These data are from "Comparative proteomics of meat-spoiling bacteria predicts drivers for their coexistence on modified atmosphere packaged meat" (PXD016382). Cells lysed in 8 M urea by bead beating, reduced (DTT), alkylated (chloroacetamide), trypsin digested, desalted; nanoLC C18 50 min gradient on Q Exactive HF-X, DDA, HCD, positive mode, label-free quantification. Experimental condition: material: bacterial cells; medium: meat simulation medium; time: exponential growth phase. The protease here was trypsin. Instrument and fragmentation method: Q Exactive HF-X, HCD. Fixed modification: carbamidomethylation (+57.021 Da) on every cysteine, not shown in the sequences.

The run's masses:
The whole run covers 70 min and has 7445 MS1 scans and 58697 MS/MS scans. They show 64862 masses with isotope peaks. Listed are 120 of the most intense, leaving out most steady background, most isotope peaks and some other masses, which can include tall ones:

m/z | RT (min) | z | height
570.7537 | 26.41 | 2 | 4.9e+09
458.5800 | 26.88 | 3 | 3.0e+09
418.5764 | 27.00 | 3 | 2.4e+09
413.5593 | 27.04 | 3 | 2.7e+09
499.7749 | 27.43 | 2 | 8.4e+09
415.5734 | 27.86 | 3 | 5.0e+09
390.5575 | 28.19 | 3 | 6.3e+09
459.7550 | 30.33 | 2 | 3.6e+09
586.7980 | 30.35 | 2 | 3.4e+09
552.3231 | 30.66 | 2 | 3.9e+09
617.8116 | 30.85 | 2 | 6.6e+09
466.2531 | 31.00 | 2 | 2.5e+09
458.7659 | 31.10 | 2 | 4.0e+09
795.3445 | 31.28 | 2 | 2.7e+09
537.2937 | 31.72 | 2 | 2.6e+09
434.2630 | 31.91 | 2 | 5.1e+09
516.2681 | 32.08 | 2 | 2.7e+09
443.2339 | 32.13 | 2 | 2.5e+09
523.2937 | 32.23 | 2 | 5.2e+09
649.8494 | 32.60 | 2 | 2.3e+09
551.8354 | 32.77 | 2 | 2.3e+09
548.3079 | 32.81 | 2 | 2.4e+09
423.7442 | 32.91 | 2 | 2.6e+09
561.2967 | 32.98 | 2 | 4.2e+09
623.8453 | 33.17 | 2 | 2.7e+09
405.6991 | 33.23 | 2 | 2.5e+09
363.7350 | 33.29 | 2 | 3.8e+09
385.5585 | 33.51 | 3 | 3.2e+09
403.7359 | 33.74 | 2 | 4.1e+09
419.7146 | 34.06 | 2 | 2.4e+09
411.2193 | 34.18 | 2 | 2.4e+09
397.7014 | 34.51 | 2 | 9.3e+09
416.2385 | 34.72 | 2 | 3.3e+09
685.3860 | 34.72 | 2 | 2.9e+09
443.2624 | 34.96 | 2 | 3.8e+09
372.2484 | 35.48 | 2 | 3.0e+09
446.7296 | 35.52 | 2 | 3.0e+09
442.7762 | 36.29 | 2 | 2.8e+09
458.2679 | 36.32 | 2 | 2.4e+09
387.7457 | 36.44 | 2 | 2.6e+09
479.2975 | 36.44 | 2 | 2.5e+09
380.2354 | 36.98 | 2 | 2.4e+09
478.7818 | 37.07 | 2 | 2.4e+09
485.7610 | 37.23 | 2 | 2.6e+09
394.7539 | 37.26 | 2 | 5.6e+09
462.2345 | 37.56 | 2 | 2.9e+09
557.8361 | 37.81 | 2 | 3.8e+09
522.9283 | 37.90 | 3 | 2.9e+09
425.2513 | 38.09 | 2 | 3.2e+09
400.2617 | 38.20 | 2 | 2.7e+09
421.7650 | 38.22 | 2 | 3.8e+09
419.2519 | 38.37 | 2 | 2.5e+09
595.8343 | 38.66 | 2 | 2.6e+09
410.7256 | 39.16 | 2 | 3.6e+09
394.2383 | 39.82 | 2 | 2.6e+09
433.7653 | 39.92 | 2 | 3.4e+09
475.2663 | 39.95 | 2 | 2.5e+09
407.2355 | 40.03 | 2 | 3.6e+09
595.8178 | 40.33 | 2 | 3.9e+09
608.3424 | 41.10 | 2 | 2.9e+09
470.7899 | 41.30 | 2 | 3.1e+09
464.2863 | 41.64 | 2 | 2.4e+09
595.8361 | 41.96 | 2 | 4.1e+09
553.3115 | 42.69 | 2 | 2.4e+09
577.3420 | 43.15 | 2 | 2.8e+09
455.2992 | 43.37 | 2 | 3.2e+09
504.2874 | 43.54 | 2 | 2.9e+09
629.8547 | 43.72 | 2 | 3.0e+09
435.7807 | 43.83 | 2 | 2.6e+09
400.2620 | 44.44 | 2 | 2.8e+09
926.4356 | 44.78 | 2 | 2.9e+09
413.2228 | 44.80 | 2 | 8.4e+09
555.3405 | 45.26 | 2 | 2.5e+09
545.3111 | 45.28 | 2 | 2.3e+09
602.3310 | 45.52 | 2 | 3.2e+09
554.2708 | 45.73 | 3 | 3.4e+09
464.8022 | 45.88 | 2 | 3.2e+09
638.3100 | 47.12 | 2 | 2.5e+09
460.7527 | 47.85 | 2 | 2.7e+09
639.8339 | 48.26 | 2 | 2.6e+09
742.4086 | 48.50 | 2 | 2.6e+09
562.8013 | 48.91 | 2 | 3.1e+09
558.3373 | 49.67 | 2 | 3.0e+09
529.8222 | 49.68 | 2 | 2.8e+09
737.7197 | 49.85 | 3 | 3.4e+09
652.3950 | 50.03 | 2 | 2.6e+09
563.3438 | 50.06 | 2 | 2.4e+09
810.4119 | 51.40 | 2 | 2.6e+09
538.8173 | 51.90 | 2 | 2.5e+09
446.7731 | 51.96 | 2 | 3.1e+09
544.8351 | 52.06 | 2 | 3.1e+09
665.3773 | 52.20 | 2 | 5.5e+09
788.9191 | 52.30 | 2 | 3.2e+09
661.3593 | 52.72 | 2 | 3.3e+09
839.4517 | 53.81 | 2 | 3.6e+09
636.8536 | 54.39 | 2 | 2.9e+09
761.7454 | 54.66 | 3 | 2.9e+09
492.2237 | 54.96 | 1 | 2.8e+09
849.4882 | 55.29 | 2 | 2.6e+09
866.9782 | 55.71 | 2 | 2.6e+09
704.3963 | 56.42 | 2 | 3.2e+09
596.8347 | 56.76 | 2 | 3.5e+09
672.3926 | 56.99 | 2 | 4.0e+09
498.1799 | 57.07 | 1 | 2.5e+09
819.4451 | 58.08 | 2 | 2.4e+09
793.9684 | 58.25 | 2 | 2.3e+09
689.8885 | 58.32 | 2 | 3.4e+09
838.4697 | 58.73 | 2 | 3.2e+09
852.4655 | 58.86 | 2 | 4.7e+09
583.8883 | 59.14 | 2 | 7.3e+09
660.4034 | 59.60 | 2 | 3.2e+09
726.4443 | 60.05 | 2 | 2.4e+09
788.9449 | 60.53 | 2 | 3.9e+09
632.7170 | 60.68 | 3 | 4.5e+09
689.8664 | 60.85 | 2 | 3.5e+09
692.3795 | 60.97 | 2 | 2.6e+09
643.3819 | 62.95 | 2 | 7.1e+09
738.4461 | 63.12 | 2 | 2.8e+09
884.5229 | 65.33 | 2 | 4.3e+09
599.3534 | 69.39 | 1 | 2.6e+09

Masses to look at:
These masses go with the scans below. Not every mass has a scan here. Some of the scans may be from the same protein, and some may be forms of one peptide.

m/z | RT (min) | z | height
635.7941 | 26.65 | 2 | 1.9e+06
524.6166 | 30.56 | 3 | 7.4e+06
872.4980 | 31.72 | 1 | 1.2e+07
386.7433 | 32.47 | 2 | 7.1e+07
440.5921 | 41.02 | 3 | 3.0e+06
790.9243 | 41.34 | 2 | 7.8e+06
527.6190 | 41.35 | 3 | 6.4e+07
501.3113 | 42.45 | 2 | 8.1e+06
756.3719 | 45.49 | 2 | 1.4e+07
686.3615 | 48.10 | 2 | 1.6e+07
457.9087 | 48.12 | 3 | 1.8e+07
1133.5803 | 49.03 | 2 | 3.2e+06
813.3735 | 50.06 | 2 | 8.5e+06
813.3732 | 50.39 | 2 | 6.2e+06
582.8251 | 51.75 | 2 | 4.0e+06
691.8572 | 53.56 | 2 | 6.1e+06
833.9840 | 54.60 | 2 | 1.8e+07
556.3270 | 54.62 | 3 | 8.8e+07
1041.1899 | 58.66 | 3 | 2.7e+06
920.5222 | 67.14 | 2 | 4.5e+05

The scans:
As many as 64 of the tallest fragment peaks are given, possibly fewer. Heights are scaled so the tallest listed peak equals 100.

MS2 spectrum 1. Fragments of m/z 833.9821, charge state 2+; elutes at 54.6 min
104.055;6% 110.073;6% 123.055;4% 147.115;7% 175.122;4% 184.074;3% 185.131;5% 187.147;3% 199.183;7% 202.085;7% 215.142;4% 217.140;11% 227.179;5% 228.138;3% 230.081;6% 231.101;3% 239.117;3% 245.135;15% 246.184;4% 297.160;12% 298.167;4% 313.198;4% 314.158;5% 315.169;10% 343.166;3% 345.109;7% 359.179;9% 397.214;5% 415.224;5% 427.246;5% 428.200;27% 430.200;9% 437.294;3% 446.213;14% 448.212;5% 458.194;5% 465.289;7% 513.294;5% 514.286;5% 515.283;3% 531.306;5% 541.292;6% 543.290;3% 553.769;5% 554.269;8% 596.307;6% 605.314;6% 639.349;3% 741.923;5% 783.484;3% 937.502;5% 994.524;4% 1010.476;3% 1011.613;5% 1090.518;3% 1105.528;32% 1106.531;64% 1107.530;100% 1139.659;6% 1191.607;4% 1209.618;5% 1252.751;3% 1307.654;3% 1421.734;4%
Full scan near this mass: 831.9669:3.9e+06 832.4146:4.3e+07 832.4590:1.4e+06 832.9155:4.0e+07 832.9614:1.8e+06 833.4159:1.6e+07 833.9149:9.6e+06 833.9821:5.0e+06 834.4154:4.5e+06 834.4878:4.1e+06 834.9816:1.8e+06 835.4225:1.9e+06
Marked peaks: 147.115 -> y_1, 1139.659 -> y_10, 110.073 -> imm H, 185.131 -> b_2, 415.224 -> b_4, 741.923 -> y_13++, 397.214 -> b_4-H2O, 246.184 -> y_2, 1252.751 -> y_11, 783.484 -> y_7, 639.349 -> b_6-NH3
Sequences that fit: {"IATELQDLSHSLLVK": "fairly confident, 90%"}

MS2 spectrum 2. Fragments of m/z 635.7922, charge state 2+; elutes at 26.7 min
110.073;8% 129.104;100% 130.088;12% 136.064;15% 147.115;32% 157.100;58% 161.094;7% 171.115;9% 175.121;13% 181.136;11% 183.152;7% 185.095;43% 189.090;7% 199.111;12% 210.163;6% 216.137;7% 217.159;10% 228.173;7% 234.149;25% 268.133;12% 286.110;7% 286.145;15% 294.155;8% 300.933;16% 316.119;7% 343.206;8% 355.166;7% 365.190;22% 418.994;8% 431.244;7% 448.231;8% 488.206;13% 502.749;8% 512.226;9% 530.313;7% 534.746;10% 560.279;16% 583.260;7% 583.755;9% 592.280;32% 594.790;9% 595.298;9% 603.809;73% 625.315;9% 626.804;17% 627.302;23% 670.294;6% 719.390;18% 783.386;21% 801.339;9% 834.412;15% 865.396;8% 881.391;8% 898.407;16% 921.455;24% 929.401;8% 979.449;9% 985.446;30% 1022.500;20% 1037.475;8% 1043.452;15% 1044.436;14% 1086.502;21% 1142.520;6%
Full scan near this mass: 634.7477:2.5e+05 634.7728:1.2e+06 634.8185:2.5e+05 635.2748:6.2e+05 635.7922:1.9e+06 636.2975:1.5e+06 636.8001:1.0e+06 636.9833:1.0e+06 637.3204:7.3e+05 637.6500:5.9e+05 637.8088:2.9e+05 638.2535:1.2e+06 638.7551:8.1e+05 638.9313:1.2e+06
Marked peaks: 129.104 -> y_1-H2O, 157.100 -> a_2, 185.095 -> b_2, 147.115 -> y_1, 592.280 -> y_11++, 985.446 -> y_9, 365.190 -> y_3, 783.386 -> y_7, 1086.502 -> y_10, 1022.500 -> y_10-CH4SO, 719.390 -> y_7-CH4SO, 560.279 -> y_11-CH4SO++, 898.407 -> y_8, 286.145 -> b_3, 834.412 -> y_8-CH4SO, 488.206 -> b_5, 268.133 -> b_3-H2O, 130.088 -> y_1-NH3, 534.746 -> y_10-H2O++, 625.315 -> y_5, 512.226 -> y_4, 448.231 -> y_4-CH4SO, 294.155 -> y_2, 881.391 -> y_8-NH3, 355.166 -> b_4-H2O
Sequences that fit: {"SPTSDGTLM[Oxidation]AM[Oxidation]K": "fairly confident, 90%"}
Another precursor seems to contribute: KVNQMM[Oxidation]SAMSK (2+, m/z 635.81): 228.173 -> b_2, 234.149 -> y_2, 801.339 -> y_7, 929.401 -> y_8, 1037.475 -> b_9, 1043.452 -> y_9, 1142.520 -> y_10

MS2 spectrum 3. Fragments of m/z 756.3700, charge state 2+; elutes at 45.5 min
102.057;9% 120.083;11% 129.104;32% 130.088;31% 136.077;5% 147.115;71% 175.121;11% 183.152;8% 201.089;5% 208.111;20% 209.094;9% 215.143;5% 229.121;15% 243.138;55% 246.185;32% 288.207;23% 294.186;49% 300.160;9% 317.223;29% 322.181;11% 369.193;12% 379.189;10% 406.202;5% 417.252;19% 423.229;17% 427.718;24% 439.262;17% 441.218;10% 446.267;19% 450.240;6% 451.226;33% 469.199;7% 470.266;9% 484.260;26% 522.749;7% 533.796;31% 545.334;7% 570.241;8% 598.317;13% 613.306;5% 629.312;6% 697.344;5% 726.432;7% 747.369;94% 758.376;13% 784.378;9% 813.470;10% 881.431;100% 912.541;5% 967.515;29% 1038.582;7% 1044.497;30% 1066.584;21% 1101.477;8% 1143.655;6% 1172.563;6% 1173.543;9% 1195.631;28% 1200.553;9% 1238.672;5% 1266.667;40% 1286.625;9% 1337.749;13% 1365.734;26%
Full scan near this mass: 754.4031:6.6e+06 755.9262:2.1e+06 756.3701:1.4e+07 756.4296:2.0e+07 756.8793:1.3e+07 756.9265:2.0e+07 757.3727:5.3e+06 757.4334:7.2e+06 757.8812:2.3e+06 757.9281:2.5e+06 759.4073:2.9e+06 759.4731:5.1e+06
Marked peaks: 881.431 -> y_8, 747.369 -> parent-H2O++, 147.115 -> y_1, 243.138 -> int. LE, 294.186 -> y_2, 451.226 -> b_4-NH3, 129.104 -> y_1-H2O, 130.088 -> y_1-NH3, 1044.497 -> y_9, 208.111 -> b_2-H2O, 120.083 -> imm F, 322.181 -> b_3-NH3, 441.218 -> y_8++, 1173.543 -> y_10, 784.378 -> y_7, 1200.553 -> b_11-H2O, 209.094 -> b_2-NH3, 102.057 -> imm E, 1286.625 -> y_11, 1101.477 -> b_10-H2O, 522.749 -> y_9++, 450.240 -> b_4-H2O, 215.143 -> int. LE-CO, 697.344 -> y_6, 136.077 -> imm Y, 406.202 -> int. LEY, 613.306 -> b_5-H2O
Sequences that fit: {"QPLEYPSCGSVFK": "fairly confident, 90%"}

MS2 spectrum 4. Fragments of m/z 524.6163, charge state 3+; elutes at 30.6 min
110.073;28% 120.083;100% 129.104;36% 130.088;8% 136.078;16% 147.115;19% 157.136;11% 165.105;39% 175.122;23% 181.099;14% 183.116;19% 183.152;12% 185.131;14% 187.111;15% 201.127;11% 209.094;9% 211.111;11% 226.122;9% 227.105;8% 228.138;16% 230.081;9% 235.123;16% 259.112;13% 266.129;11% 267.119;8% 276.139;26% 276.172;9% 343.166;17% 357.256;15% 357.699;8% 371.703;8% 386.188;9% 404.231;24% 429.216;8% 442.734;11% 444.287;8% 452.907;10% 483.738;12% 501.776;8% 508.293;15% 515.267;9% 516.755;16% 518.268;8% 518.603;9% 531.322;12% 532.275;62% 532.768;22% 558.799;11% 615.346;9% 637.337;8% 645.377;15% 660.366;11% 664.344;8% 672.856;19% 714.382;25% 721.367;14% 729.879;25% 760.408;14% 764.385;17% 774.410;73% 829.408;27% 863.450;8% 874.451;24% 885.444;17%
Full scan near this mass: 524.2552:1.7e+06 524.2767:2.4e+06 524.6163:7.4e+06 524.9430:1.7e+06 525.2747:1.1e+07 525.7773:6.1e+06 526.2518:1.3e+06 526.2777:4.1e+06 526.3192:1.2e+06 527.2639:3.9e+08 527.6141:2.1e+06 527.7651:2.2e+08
Marked peaks: 729.879 -> y_12++, 874.451 -> y_7, 404.231 -> y_3, 175.122 -> y_1, 672.856 -> y_11++, 343.166 -> b_3, 228.138 -> b_2, 645.377 -> y_5, 721.367 -> y_12-NH3++, 760.408 -> y_6, 558.799 -> y_9++, 211.111 -> b_2-NH3, 515.267 -> y_4-NH3, 276.172 -> y_2, 615.346 -> y_10++, 429.216 -> y_7-NH3++, 664.344 -> y_11-NH3++, 501.776 -> y_8++, 371.703 -> y_6-H2O++
Sequences that fit: {"LNDLNKNDLQQTR": "confident, 99%"}

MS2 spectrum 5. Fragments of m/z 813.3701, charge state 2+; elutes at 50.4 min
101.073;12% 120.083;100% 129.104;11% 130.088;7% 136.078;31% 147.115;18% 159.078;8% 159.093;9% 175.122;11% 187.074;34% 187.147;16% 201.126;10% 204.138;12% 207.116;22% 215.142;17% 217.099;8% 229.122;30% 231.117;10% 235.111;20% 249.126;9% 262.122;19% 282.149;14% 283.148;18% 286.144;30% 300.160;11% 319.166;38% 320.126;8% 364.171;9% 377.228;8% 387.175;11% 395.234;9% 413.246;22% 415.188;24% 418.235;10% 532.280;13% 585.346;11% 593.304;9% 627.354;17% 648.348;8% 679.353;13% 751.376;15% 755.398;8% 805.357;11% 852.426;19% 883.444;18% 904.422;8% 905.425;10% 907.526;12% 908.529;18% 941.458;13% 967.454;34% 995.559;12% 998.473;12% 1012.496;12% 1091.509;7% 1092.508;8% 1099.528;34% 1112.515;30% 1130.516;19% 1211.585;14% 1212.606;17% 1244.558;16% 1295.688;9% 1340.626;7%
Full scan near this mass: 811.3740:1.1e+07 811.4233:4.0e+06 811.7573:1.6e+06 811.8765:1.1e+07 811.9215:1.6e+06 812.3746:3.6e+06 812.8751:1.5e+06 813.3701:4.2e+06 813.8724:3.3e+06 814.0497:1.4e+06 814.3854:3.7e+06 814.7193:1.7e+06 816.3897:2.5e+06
Marked peaks: 120.083 -> imm F, 967.454 -> y_9, 136.078 -> imm Y, 1112.515 -> y_10-H2O, 207.116 -> a_2, 235.111 -> b_2, 1130.516 -> y_10, 852.426 -> y_8, 147.115 -> y_1, 1244.558 -> y_11, 751.376 -> y_7, 129.104 -> y_1-H2O, 364.171 -> b_3-H2O, 593.304 -> y_5, 217.099 -> b_2-H2O, 377.228 -> y_3, 130.088 -> y_1-NH3
Sequences that fit: {"FSFNYDTSASEMVK": "confident, 98%"}

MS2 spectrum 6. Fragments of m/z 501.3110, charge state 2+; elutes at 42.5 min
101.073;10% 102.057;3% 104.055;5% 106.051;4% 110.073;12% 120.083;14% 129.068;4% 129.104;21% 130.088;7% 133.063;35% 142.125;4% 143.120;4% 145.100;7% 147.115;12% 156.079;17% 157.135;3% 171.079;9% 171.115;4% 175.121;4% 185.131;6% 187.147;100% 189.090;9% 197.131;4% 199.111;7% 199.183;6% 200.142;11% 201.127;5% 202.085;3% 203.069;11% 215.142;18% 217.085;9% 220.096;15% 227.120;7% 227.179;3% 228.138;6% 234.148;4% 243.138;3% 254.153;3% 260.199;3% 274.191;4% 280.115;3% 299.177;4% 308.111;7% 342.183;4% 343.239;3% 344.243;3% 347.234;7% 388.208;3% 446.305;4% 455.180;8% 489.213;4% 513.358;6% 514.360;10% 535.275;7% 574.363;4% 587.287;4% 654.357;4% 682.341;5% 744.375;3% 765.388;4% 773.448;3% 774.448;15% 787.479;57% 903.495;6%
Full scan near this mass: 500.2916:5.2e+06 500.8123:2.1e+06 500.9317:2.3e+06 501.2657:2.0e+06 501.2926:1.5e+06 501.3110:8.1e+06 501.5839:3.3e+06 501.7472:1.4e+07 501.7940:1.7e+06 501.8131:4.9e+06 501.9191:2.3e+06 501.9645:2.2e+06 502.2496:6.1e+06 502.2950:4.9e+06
Marked peaks: 187.147 -> a_2, 787.479 -> y_8, 129.104 -> y_1-H2O, 215.142 -> b_2, 147.115 -> y_1, 101.073 -> imm Q, 347.234 -> y_3, 130.088 -> y_1-NH3, 228.138 -> int. IGG, 197.131 -> b_2-H2O, 446.305 -> y_4, 342.183 -> int. GGVQ, 574.363 -> y_5, 260.199 -> y_2, 254.153 -> b_3-H2O
Sequences that fit: {"TIGGVQVSLK": "confident, 99%"}

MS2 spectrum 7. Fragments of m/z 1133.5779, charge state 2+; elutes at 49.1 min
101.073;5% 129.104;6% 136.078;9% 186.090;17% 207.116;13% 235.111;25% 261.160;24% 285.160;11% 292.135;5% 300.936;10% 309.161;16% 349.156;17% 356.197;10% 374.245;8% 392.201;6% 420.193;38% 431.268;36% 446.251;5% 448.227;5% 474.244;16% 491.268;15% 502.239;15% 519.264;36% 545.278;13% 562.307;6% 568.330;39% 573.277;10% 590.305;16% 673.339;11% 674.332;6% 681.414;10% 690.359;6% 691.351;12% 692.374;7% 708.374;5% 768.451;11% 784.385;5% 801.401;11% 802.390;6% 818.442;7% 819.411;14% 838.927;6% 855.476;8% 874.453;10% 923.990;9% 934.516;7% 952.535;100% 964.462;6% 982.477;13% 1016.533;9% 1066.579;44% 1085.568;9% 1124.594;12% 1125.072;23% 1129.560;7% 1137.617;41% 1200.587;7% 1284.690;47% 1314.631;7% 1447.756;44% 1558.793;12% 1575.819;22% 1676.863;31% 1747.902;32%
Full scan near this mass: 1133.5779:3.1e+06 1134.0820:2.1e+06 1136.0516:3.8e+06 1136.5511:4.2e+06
Marked peaks: 952.535 -> y_10, 1284.690 -> y_13, 1447.756 -> y_14, 1066.579 -> y_11, 1137.617 -> y_12, 568.330 -> y_6, 420.193 -> b_4, 431.268 -> y_5, 519.264 -> b_5, 1747.902 -> y_17, 1676.863 -> y_16, 235.111 -> b_2, 261.160 -> y_3, 1125.072 -> parent-NH3++, 1575.819 -> y_15, 349.156 -> int. YGQ, 186.090 -> int. GQ, 590.305 -> b_6, 491.268 -> a_5, 502.239 -> b_5-NH3, 819.411 -> b_8, 207.116 -> a_2, 982.477 -> b_9, 691.351 -> b_7, 1558.793 -> y_15-NH3, 768.451 -> y_8, 801.401 -> b_8-H2O, 285.160 -> int. GQV, 673.339 -> b_7-H2O, 356.197 -> int. GQVA, 573.277 -> b_6-NH3, 681.414 -> y_7, 874.453 -> y_17++, 1016.533 -> y_20++, 136.078 -> imm Y, 923.990 -> y_18++, 855.476 -> y_9, 374.245 -> y_4, 1314.631 -> b_12, 934.516 -> y_10-H2O, 1200.587 -> b_11, 802.390 -> b_8-NH3, 964.462 -> b_9-H2O, 129.104 -> y_1-H2O, 562.307 -> a_6, 392.201 -> a_4, 448.227 -> int. YGQV, 101.073 -> imm Q, 292.135 -> b_3
Sequences that fit: {"AYGQVATQYFANPSSLHGLGGK": "confident, 99%"}

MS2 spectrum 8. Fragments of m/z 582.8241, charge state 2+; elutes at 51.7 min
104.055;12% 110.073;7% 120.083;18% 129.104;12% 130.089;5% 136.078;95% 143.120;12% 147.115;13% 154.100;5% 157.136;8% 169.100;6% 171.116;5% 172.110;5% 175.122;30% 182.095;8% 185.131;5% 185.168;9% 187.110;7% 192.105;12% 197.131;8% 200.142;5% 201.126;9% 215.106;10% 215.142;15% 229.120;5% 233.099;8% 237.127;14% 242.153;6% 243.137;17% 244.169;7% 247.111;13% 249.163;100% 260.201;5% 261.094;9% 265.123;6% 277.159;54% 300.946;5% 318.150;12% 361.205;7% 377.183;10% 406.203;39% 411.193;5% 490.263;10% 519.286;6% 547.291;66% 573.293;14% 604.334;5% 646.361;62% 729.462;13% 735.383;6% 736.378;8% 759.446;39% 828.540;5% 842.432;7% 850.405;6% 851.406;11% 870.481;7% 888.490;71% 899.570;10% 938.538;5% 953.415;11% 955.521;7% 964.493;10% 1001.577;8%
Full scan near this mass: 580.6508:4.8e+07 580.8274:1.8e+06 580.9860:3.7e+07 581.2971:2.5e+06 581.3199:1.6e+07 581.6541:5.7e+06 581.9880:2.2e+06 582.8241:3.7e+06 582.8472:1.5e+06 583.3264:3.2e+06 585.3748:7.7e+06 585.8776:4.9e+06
Marked peaks: 249.163 -> a_2, 136.078 -> imm Y, 888.490 -> y_8, 547.291 -> y_5, 646.361 -> y_6, 277.159 -> b_2, 406.203 -> b_3, 759.446 -> y_7, 175.122 -> y_1, 243.137 -> int. LE, 215.142 -> int. LE-CO, 143.120 -> int. GL-CO, 377.183 -> y_3, 201.126 -> int. LS, 1001.577 -> y_9, 870.481 -> y_8-H2O, 519.286 -> b_4, 171.116 -> int. GL
Sequences that fit: {"YLEIVGLSDR": "confident, 99%"}

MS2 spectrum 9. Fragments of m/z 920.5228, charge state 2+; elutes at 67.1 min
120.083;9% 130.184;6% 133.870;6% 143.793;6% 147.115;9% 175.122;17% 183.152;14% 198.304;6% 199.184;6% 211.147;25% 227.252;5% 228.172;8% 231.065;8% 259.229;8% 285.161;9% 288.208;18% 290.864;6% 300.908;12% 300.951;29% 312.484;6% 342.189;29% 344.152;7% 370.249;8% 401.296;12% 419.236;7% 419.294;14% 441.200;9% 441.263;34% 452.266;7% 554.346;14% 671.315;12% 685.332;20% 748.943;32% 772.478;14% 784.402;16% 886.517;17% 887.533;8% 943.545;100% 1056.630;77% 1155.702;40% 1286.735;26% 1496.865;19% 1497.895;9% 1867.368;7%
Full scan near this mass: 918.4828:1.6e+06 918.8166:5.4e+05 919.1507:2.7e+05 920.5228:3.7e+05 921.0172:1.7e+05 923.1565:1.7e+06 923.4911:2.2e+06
Marked peaks: 943.545 -> y_9, 1056.630 -> y_10, 1155.702 -> y_11, 748.943 -> y_14++, 342.189 -> int. PLM, 1286.735 -> y_12, 211.147 -> int. IP, 685.332 -> b_6, 288.208 -> y_2, 886.517 -> y_8, 175.122 -> y_1, 784.402 -> b_7, 772.478 -> y_7, 183.152 -> int. IP-CO, 554.346 -> int. PLMVL, 401.296 -> y_3, 285.161 -> int. LGN, 441.200 -> b_4, 231.065 -> b_2, 344.152 -> b_3
Sequences that fit: {"N[Deamidated]DIPLMVLGNGSNLIIR": "confident, 98%"}

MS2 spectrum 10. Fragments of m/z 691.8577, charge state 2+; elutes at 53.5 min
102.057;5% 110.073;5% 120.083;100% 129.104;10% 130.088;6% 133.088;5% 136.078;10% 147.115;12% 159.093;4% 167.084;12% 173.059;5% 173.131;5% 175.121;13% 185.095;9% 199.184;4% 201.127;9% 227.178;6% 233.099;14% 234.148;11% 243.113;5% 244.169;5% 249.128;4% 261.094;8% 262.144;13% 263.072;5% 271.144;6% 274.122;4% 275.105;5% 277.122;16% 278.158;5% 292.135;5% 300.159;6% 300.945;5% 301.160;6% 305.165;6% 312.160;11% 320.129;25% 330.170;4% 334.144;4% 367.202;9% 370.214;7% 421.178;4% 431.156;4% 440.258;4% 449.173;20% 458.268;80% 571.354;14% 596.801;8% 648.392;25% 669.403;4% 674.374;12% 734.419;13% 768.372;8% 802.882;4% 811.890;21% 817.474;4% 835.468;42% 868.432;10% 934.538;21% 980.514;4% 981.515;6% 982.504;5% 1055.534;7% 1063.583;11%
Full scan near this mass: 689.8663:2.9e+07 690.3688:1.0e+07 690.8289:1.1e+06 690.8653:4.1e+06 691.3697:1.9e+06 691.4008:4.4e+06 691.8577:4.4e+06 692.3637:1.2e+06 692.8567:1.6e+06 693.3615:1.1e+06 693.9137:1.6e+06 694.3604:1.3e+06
Marked peaks: 120.083 -> imm F, 458.268 -> y_4, 835.468 -> y_7, 320.129 -> b_3, 934.538 -> y_8, 449.173 -> b_4, 277.122 -> int. FE, 571.354 -> y_5, 734.419 -> y_6, 262.144 -> y_2, 147.115 -> y_1, 1063.583 -> y_9, 312.160 -> int. PVD, 129.104 -> y_1-H2O, 136.078 -> imm Y, 201.127 -> int. VT, 130.088 -> y_1-NH3, 102.057 -> imm E, 173.131 -> int. VT-CO, 292.135 -> a_3, 173.059 -> b_2, 334.144 -> int. GFE, 421.178 -> a_4, 330.170 -> int. EVT, 440.258 -> y_4-H2O, 249.128 -> int. FE-CO
Sequences that fit: {"N[Deamidated]GFEVTYLPVDK": "confident, 98%"}

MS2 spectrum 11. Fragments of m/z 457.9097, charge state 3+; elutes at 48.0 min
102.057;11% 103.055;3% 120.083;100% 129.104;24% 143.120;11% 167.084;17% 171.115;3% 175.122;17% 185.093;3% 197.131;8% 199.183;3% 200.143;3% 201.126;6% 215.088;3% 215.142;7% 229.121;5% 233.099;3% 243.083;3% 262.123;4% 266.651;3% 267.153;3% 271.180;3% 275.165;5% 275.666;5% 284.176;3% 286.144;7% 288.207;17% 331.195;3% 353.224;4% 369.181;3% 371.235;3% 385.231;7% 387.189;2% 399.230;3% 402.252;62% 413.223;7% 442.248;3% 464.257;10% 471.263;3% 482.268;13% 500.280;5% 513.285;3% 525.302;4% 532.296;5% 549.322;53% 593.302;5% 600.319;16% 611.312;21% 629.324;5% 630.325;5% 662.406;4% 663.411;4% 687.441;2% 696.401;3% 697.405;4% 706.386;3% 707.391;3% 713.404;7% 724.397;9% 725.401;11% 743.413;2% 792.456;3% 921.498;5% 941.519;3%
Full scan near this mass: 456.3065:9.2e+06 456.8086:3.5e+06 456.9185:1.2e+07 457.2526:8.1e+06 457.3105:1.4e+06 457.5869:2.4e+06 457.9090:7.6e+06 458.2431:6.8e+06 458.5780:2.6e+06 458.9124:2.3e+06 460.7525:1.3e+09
Marked peaks: 129.104 -> y_1-H2O, 600.319 -> y_6, 102.057 -> a_1, 713.404 -> y_7, 513.285 -> y_5, 284.176 -> y_2, 941.519 -> y_9, 243.083 -> b_2-H2O, 442.248 -> y_4, 267.153 -> y_2-NH3, 233.099 -> a_2, 471.263 -> y_9++
Sequences that fit: {"EMGIDLLSASAHK": "fairly confident, 90%"}

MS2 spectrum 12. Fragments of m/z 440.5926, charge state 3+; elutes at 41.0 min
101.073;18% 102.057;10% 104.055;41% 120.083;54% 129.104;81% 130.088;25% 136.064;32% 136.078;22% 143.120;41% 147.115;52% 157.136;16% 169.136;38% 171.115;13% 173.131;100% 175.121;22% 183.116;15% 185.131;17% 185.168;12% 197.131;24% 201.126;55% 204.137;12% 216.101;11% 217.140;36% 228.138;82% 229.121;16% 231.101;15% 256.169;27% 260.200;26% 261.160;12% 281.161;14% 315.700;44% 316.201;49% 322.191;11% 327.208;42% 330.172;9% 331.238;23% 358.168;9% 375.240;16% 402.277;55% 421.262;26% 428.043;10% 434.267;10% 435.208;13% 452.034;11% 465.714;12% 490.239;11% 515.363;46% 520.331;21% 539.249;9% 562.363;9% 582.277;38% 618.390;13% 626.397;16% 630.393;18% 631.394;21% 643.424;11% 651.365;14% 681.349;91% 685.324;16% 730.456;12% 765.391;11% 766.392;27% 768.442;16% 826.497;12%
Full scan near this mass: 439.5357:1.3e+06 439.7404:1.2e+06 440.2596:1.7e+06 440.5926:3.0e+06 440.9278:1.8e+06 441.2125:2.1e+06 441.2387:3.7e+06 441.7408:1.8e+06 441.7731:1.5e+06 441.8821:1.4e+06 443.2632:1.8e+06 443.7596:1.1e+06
Marked peaks: 129.104 -> y_1-H2O, 402.277 -> y_4, 147.115 -> y_1, 515.363 -> y_5, 104.055 -> imm M, 260.200 -> y_2, 130.088 -> y_1-NH3, 331.238 -> y_3, 101.073 -> imm Q, 626.397 -> y_6-NH3, 730.456 -> y_7, 643.424 -> y_6, 490.239 -> b_4, 102.057 -> imm E
Sequences that fit: {"MKTEVSQLAALK isolated at M+1": "confident, 99%"}

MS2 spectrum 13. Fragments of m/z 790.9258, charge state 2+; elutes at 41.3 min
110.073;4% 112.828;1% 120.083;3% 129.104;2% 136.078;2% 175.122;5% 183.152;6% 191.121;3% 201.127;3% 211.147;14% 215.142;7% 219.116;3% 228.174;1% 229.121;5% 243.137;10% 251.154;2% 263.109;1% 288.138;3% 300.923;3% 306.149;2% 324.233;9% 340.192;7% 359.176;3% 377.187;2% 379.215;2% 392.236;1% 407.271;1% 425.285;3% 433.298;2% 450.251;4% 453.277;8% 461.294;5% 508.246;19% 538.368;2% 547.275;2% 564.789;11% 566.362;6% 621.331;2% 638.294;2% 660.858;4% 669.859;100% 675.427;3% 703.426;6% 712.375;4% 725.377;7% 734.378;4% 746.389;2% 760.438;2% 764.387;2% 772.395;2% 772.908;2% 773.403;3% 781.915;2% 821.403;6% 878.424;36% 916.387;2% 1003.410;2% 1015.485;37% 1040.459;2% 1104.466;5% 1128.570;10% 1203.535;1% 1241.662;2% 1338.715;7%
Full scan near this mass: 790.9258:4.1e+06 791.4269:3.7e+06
Marked peaks: 669.859 -> y_13++, 1015.485 -> y_10, 878.424 -> y_9, 508.246 -> y_10++, 211.147 -> int. PL, 564.789 -> y_11++, 1128.570 -> y_11, 243.137 -> b_2, 324.233 -> int. PLL, 453.277 -> b_4, 725.377 -> y_14-H2O++, 1338.715 -> y_13, 215.142 -> a_2, 340.192 -> b_3, 703.426 -> b_6, 566.362 -> b_5, 821.403 -> y_8, 183.152 -> int. PL-CO, 175.122 -> y_1, 461.294 -> int. PLLH, 734.378 -> y_14++, 660.858 -> y_13-H2O++, 110.073 -> imm H, 450.251 -> y_4, 675.427 -> a_6, 120.083 -> imm F, 425.285 -> a_4, 764.387 -> y_7, 781.915 -> parent-H2O++, 1241.662 -> y_12, 538.368 -> a_5, 379.215 -> y_3, 251.154 -> int. LH, 621.331 -> y_12++
Sequences that fit: {"IEPLLHGGGQEAGFR": "confident, 99%"}

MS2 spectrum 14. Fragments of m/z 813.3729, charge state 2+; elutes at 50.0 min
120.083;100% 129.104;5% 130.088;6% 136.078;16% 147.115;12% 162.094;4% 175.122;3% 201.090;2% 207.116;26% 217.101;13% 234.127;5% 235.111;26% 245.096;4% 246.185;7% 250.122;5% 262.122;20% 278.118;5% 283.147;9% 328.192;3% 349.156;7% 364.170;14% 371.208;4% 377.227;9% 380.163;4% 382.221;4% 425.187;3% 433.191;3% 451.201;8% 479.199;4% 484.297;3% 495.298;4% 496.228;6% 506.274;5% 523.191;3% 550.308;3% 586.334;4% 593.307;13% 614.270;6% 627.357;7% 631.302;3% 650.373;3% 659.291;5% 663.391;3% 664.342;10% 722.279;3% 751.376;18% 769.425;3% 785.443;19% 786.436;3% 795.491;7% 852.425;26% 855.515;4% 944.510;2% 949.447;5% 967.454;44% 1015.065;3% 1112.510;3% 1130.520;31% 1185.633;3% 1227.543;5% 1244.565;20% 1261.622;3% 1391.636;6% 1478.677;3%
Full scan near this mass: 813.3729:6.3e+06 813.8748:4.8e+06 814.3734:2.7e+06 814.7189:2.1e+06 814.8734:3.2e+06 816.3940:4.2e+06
The same precursor as scan 5 and at about the same time. Recurring here: that scan's y_1, y_3, y_5, y_7, y_8, y_9, y_10 and y_11.
Marked peaks: 120.083 -> imm F, 967.454 -> y_9, 1130.520 -> y_10, 207.116 -> a_2, 852.425 -> y_8, 235.111 -> b_2, 262.122 -> int. FN, 1244.565 -> y_11, 751.376 -> y_7, 136.078 -> imm Y, 364.170 -> b_3-H2O, 217.101 -> b_2-H2O, 593.307 -> y_5, 147.115 -> y_1, 664.342 -> y_6, 377.227 -> y_3, 349.156 -> int. SFN, 246.185 -> y_2, 614.270 -> y_11-NH3++, 496.228 -> b_4, 1391.636 -> y_12, 130.088 -> y_1-NH3, 949.447 -> y_9-H2O, 129.104 -> y_1-H2O, 1227.543 -> y_11-NH3, 250.122 -> int. NY-CO, 659.291 -> b_5, 278.118 -> int. NY, 234.127 -> int. FN-CO, 506.274 -> y_4, 479.199 -> b_4-NH3, 1478.677 -> y_13, 1112.510 -> y_10-H2O, 425.187 -> int. FNY
Sequences that fit: {"FSFNYDTSASEMVK": "confident, 99%"}

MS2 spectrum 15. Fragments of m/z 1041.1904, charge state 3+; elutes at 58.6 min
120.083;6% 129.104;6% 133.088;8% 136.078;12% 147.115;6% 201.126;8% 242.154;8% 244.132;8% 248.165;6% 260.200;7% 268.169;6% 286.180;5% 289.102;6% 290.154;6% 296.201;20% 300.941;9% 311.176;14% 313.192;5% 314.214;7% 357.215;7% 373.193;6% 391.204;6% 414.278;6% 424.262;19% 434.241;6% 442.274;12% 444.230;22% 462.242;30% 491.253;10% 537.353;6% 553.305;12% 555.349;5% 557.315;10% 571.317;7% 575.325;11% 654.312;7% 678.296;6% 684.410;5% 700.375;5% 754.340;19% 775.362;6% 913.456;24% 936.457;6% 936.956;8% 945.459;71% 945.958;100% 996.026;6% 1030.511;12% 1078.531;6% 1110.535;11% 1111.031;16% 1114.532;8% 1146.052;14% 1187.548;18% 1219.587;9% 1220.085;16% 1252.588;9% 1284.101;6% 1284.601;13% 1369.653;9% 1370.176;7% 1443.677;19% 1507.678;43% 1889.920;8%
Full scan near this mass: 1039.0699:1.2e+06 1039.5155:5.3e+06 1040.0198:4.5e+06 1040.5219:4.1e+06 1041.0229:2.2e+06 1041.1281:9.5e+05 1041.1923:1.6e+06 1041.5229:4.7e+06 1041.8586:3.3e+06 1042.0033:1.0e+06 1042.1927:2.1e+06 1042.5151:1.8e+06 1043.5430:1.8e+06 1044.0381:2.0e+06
Marked peaks: 945.958 -> y_20++ 13C, 945.459 -> y_20++, 913.456 -> y_20-CH4SO++, 296.201 -> b_3-H2O, 424.262 -> b_5-H2O, 1220.085 -> y_25++ 13C, 1111.031 -> y_23++ 13C, 1146.052 -> y_24++, 1284.601 -> y_26++ 13C, 1030.511 -> y_22++, 442.274 -> b_5, 136.078 -> imm Y, 1110.535 -> y_23++, 491.253 -> y_5, 1219.587 -> y_25++, 201.126 -> b_2, 244.132 -> int. GSV, 242.154 -> int. LAG, 1889.920 -> y_20, 936.956 -> y_20-NH3++, 654.312 -> y_6, 314.214 -> b_3, 248.165 -> y_2, 537.353 -> b_6-H2O, 268.169 -> int. GIP, 147.115 -> y_1, 936.457 -> y_20-H2O++, 129.104 -> y_1-H2O, 414.278 -> a_5, 1078.531 -> y_23-CH4SO++, 1284.101 -> y_26++, 775.362 -> y_16++, 120.083 -> imm F, 289.102 -> int. ACG, 684.410 -> b_7, 555.349 -> b_6
Sequences that fit: {"LSLAGLEFACGIPGSVGGALHM[Oxidation]NAGAYGGETK": "fairly confident, 90%"}

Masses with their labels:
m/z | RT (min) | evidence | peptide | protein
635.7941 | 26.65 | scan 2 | SPTSDGTLM[Oxidation]AM[Oxidation]K | Cysteine desulfurase (A0A1D2KXT7)
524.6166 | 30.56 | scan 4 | LNDLNKNDLQQTR | Methionine ABC transporter ATP-binding protein (A0A1D2L3V2)
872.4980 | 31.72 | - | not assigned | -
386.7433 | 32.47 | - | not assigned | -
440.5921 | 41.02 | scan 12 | MKTEVSQLAALK isolated at M+1 | Cysteine desulfurase (A0A1D2KXT7)
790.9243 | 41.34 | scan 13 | IEPLLHGGGQEAGFR | Cysteine desulfurase (A0A1D2KXT7)
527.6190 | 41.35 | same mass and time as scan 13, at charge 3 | IEPLLHGGGQEAGFR | Cysteine desulfurase (A0A1D2KXT7)
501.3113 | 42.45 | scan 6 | TIGGVQVSLK | murB
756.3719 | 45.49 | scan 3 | QPLEYPSCGSVFK | murB
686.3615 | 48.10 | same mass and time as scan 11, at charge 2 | EMGIDLLSASAHK | Cysteine desulfurase (A0A1D2KXT7)
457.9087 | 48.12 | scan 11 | EMGIDLLSASAHK | Cysteine desulfurase (A0A1D2KXT7)
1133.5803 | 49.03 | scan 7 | AYGQVATQYFANPSSLHGLGGK | Cysteine desulfurase (A0A1D2KXT7)
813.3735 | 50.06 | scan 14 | FSFNYDTSASEMVK | Cysteine desulfurase (A0A1D2KXT7)
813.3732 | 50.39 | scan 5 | FSFNYDTSASEMVK | Cysteine desulfurase (A0A1D2KXT7)
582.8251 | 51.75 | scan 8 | YLEIVGLSDR | Methionine ABC transporter ATP-binding protein (A0A1D2L3V2)
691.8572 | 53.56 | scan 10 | N[Deamidated]GFEVTYLPVDK | Cysteine desulfurase (A0A1D2KXT7)
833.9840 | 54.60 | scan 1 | IATELQDLSHSLLVK | murB
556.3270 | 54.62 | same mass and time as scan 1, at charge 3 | IATELQDLSHSLLVK | murB
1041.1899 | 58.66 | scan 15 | LSLAGLEFACGIPGSVGGALHM[Oxidation]NAGAYGGETK | murB
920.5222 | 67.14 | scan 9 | N[Deamidated]DIPLMVLGNGSNLIIR | murB

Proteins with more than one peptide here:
- Scans 1, 3, 6, 9 and 15: 5 peptides of UDP-N-acetylenolpyruvoylglucosamine reductase (murB, A0A2X0PYL0). These scans cover residues 5-19, 58-74, 116-147, 218-230 and 250-259 of its 307 residues.
- Scans 2, 5, 7, 10, 11, 12, 13 and 14: 7 peptides of Cysteine desulfurase (CNY62_09260, A0A1D2KXT7). These scans cover residues 19-40, 111-122, 189-201, 219-233, 256-267, 326-337 and 349-362 of its 379 residues.
- Scans 4 and 8: 2 peptides of Methionine ABC transporter ATP-binding protein (CNY62_04400, A0A1D2L3V2). These scans cover residues 69-81 and 124-133 of its 340 residues.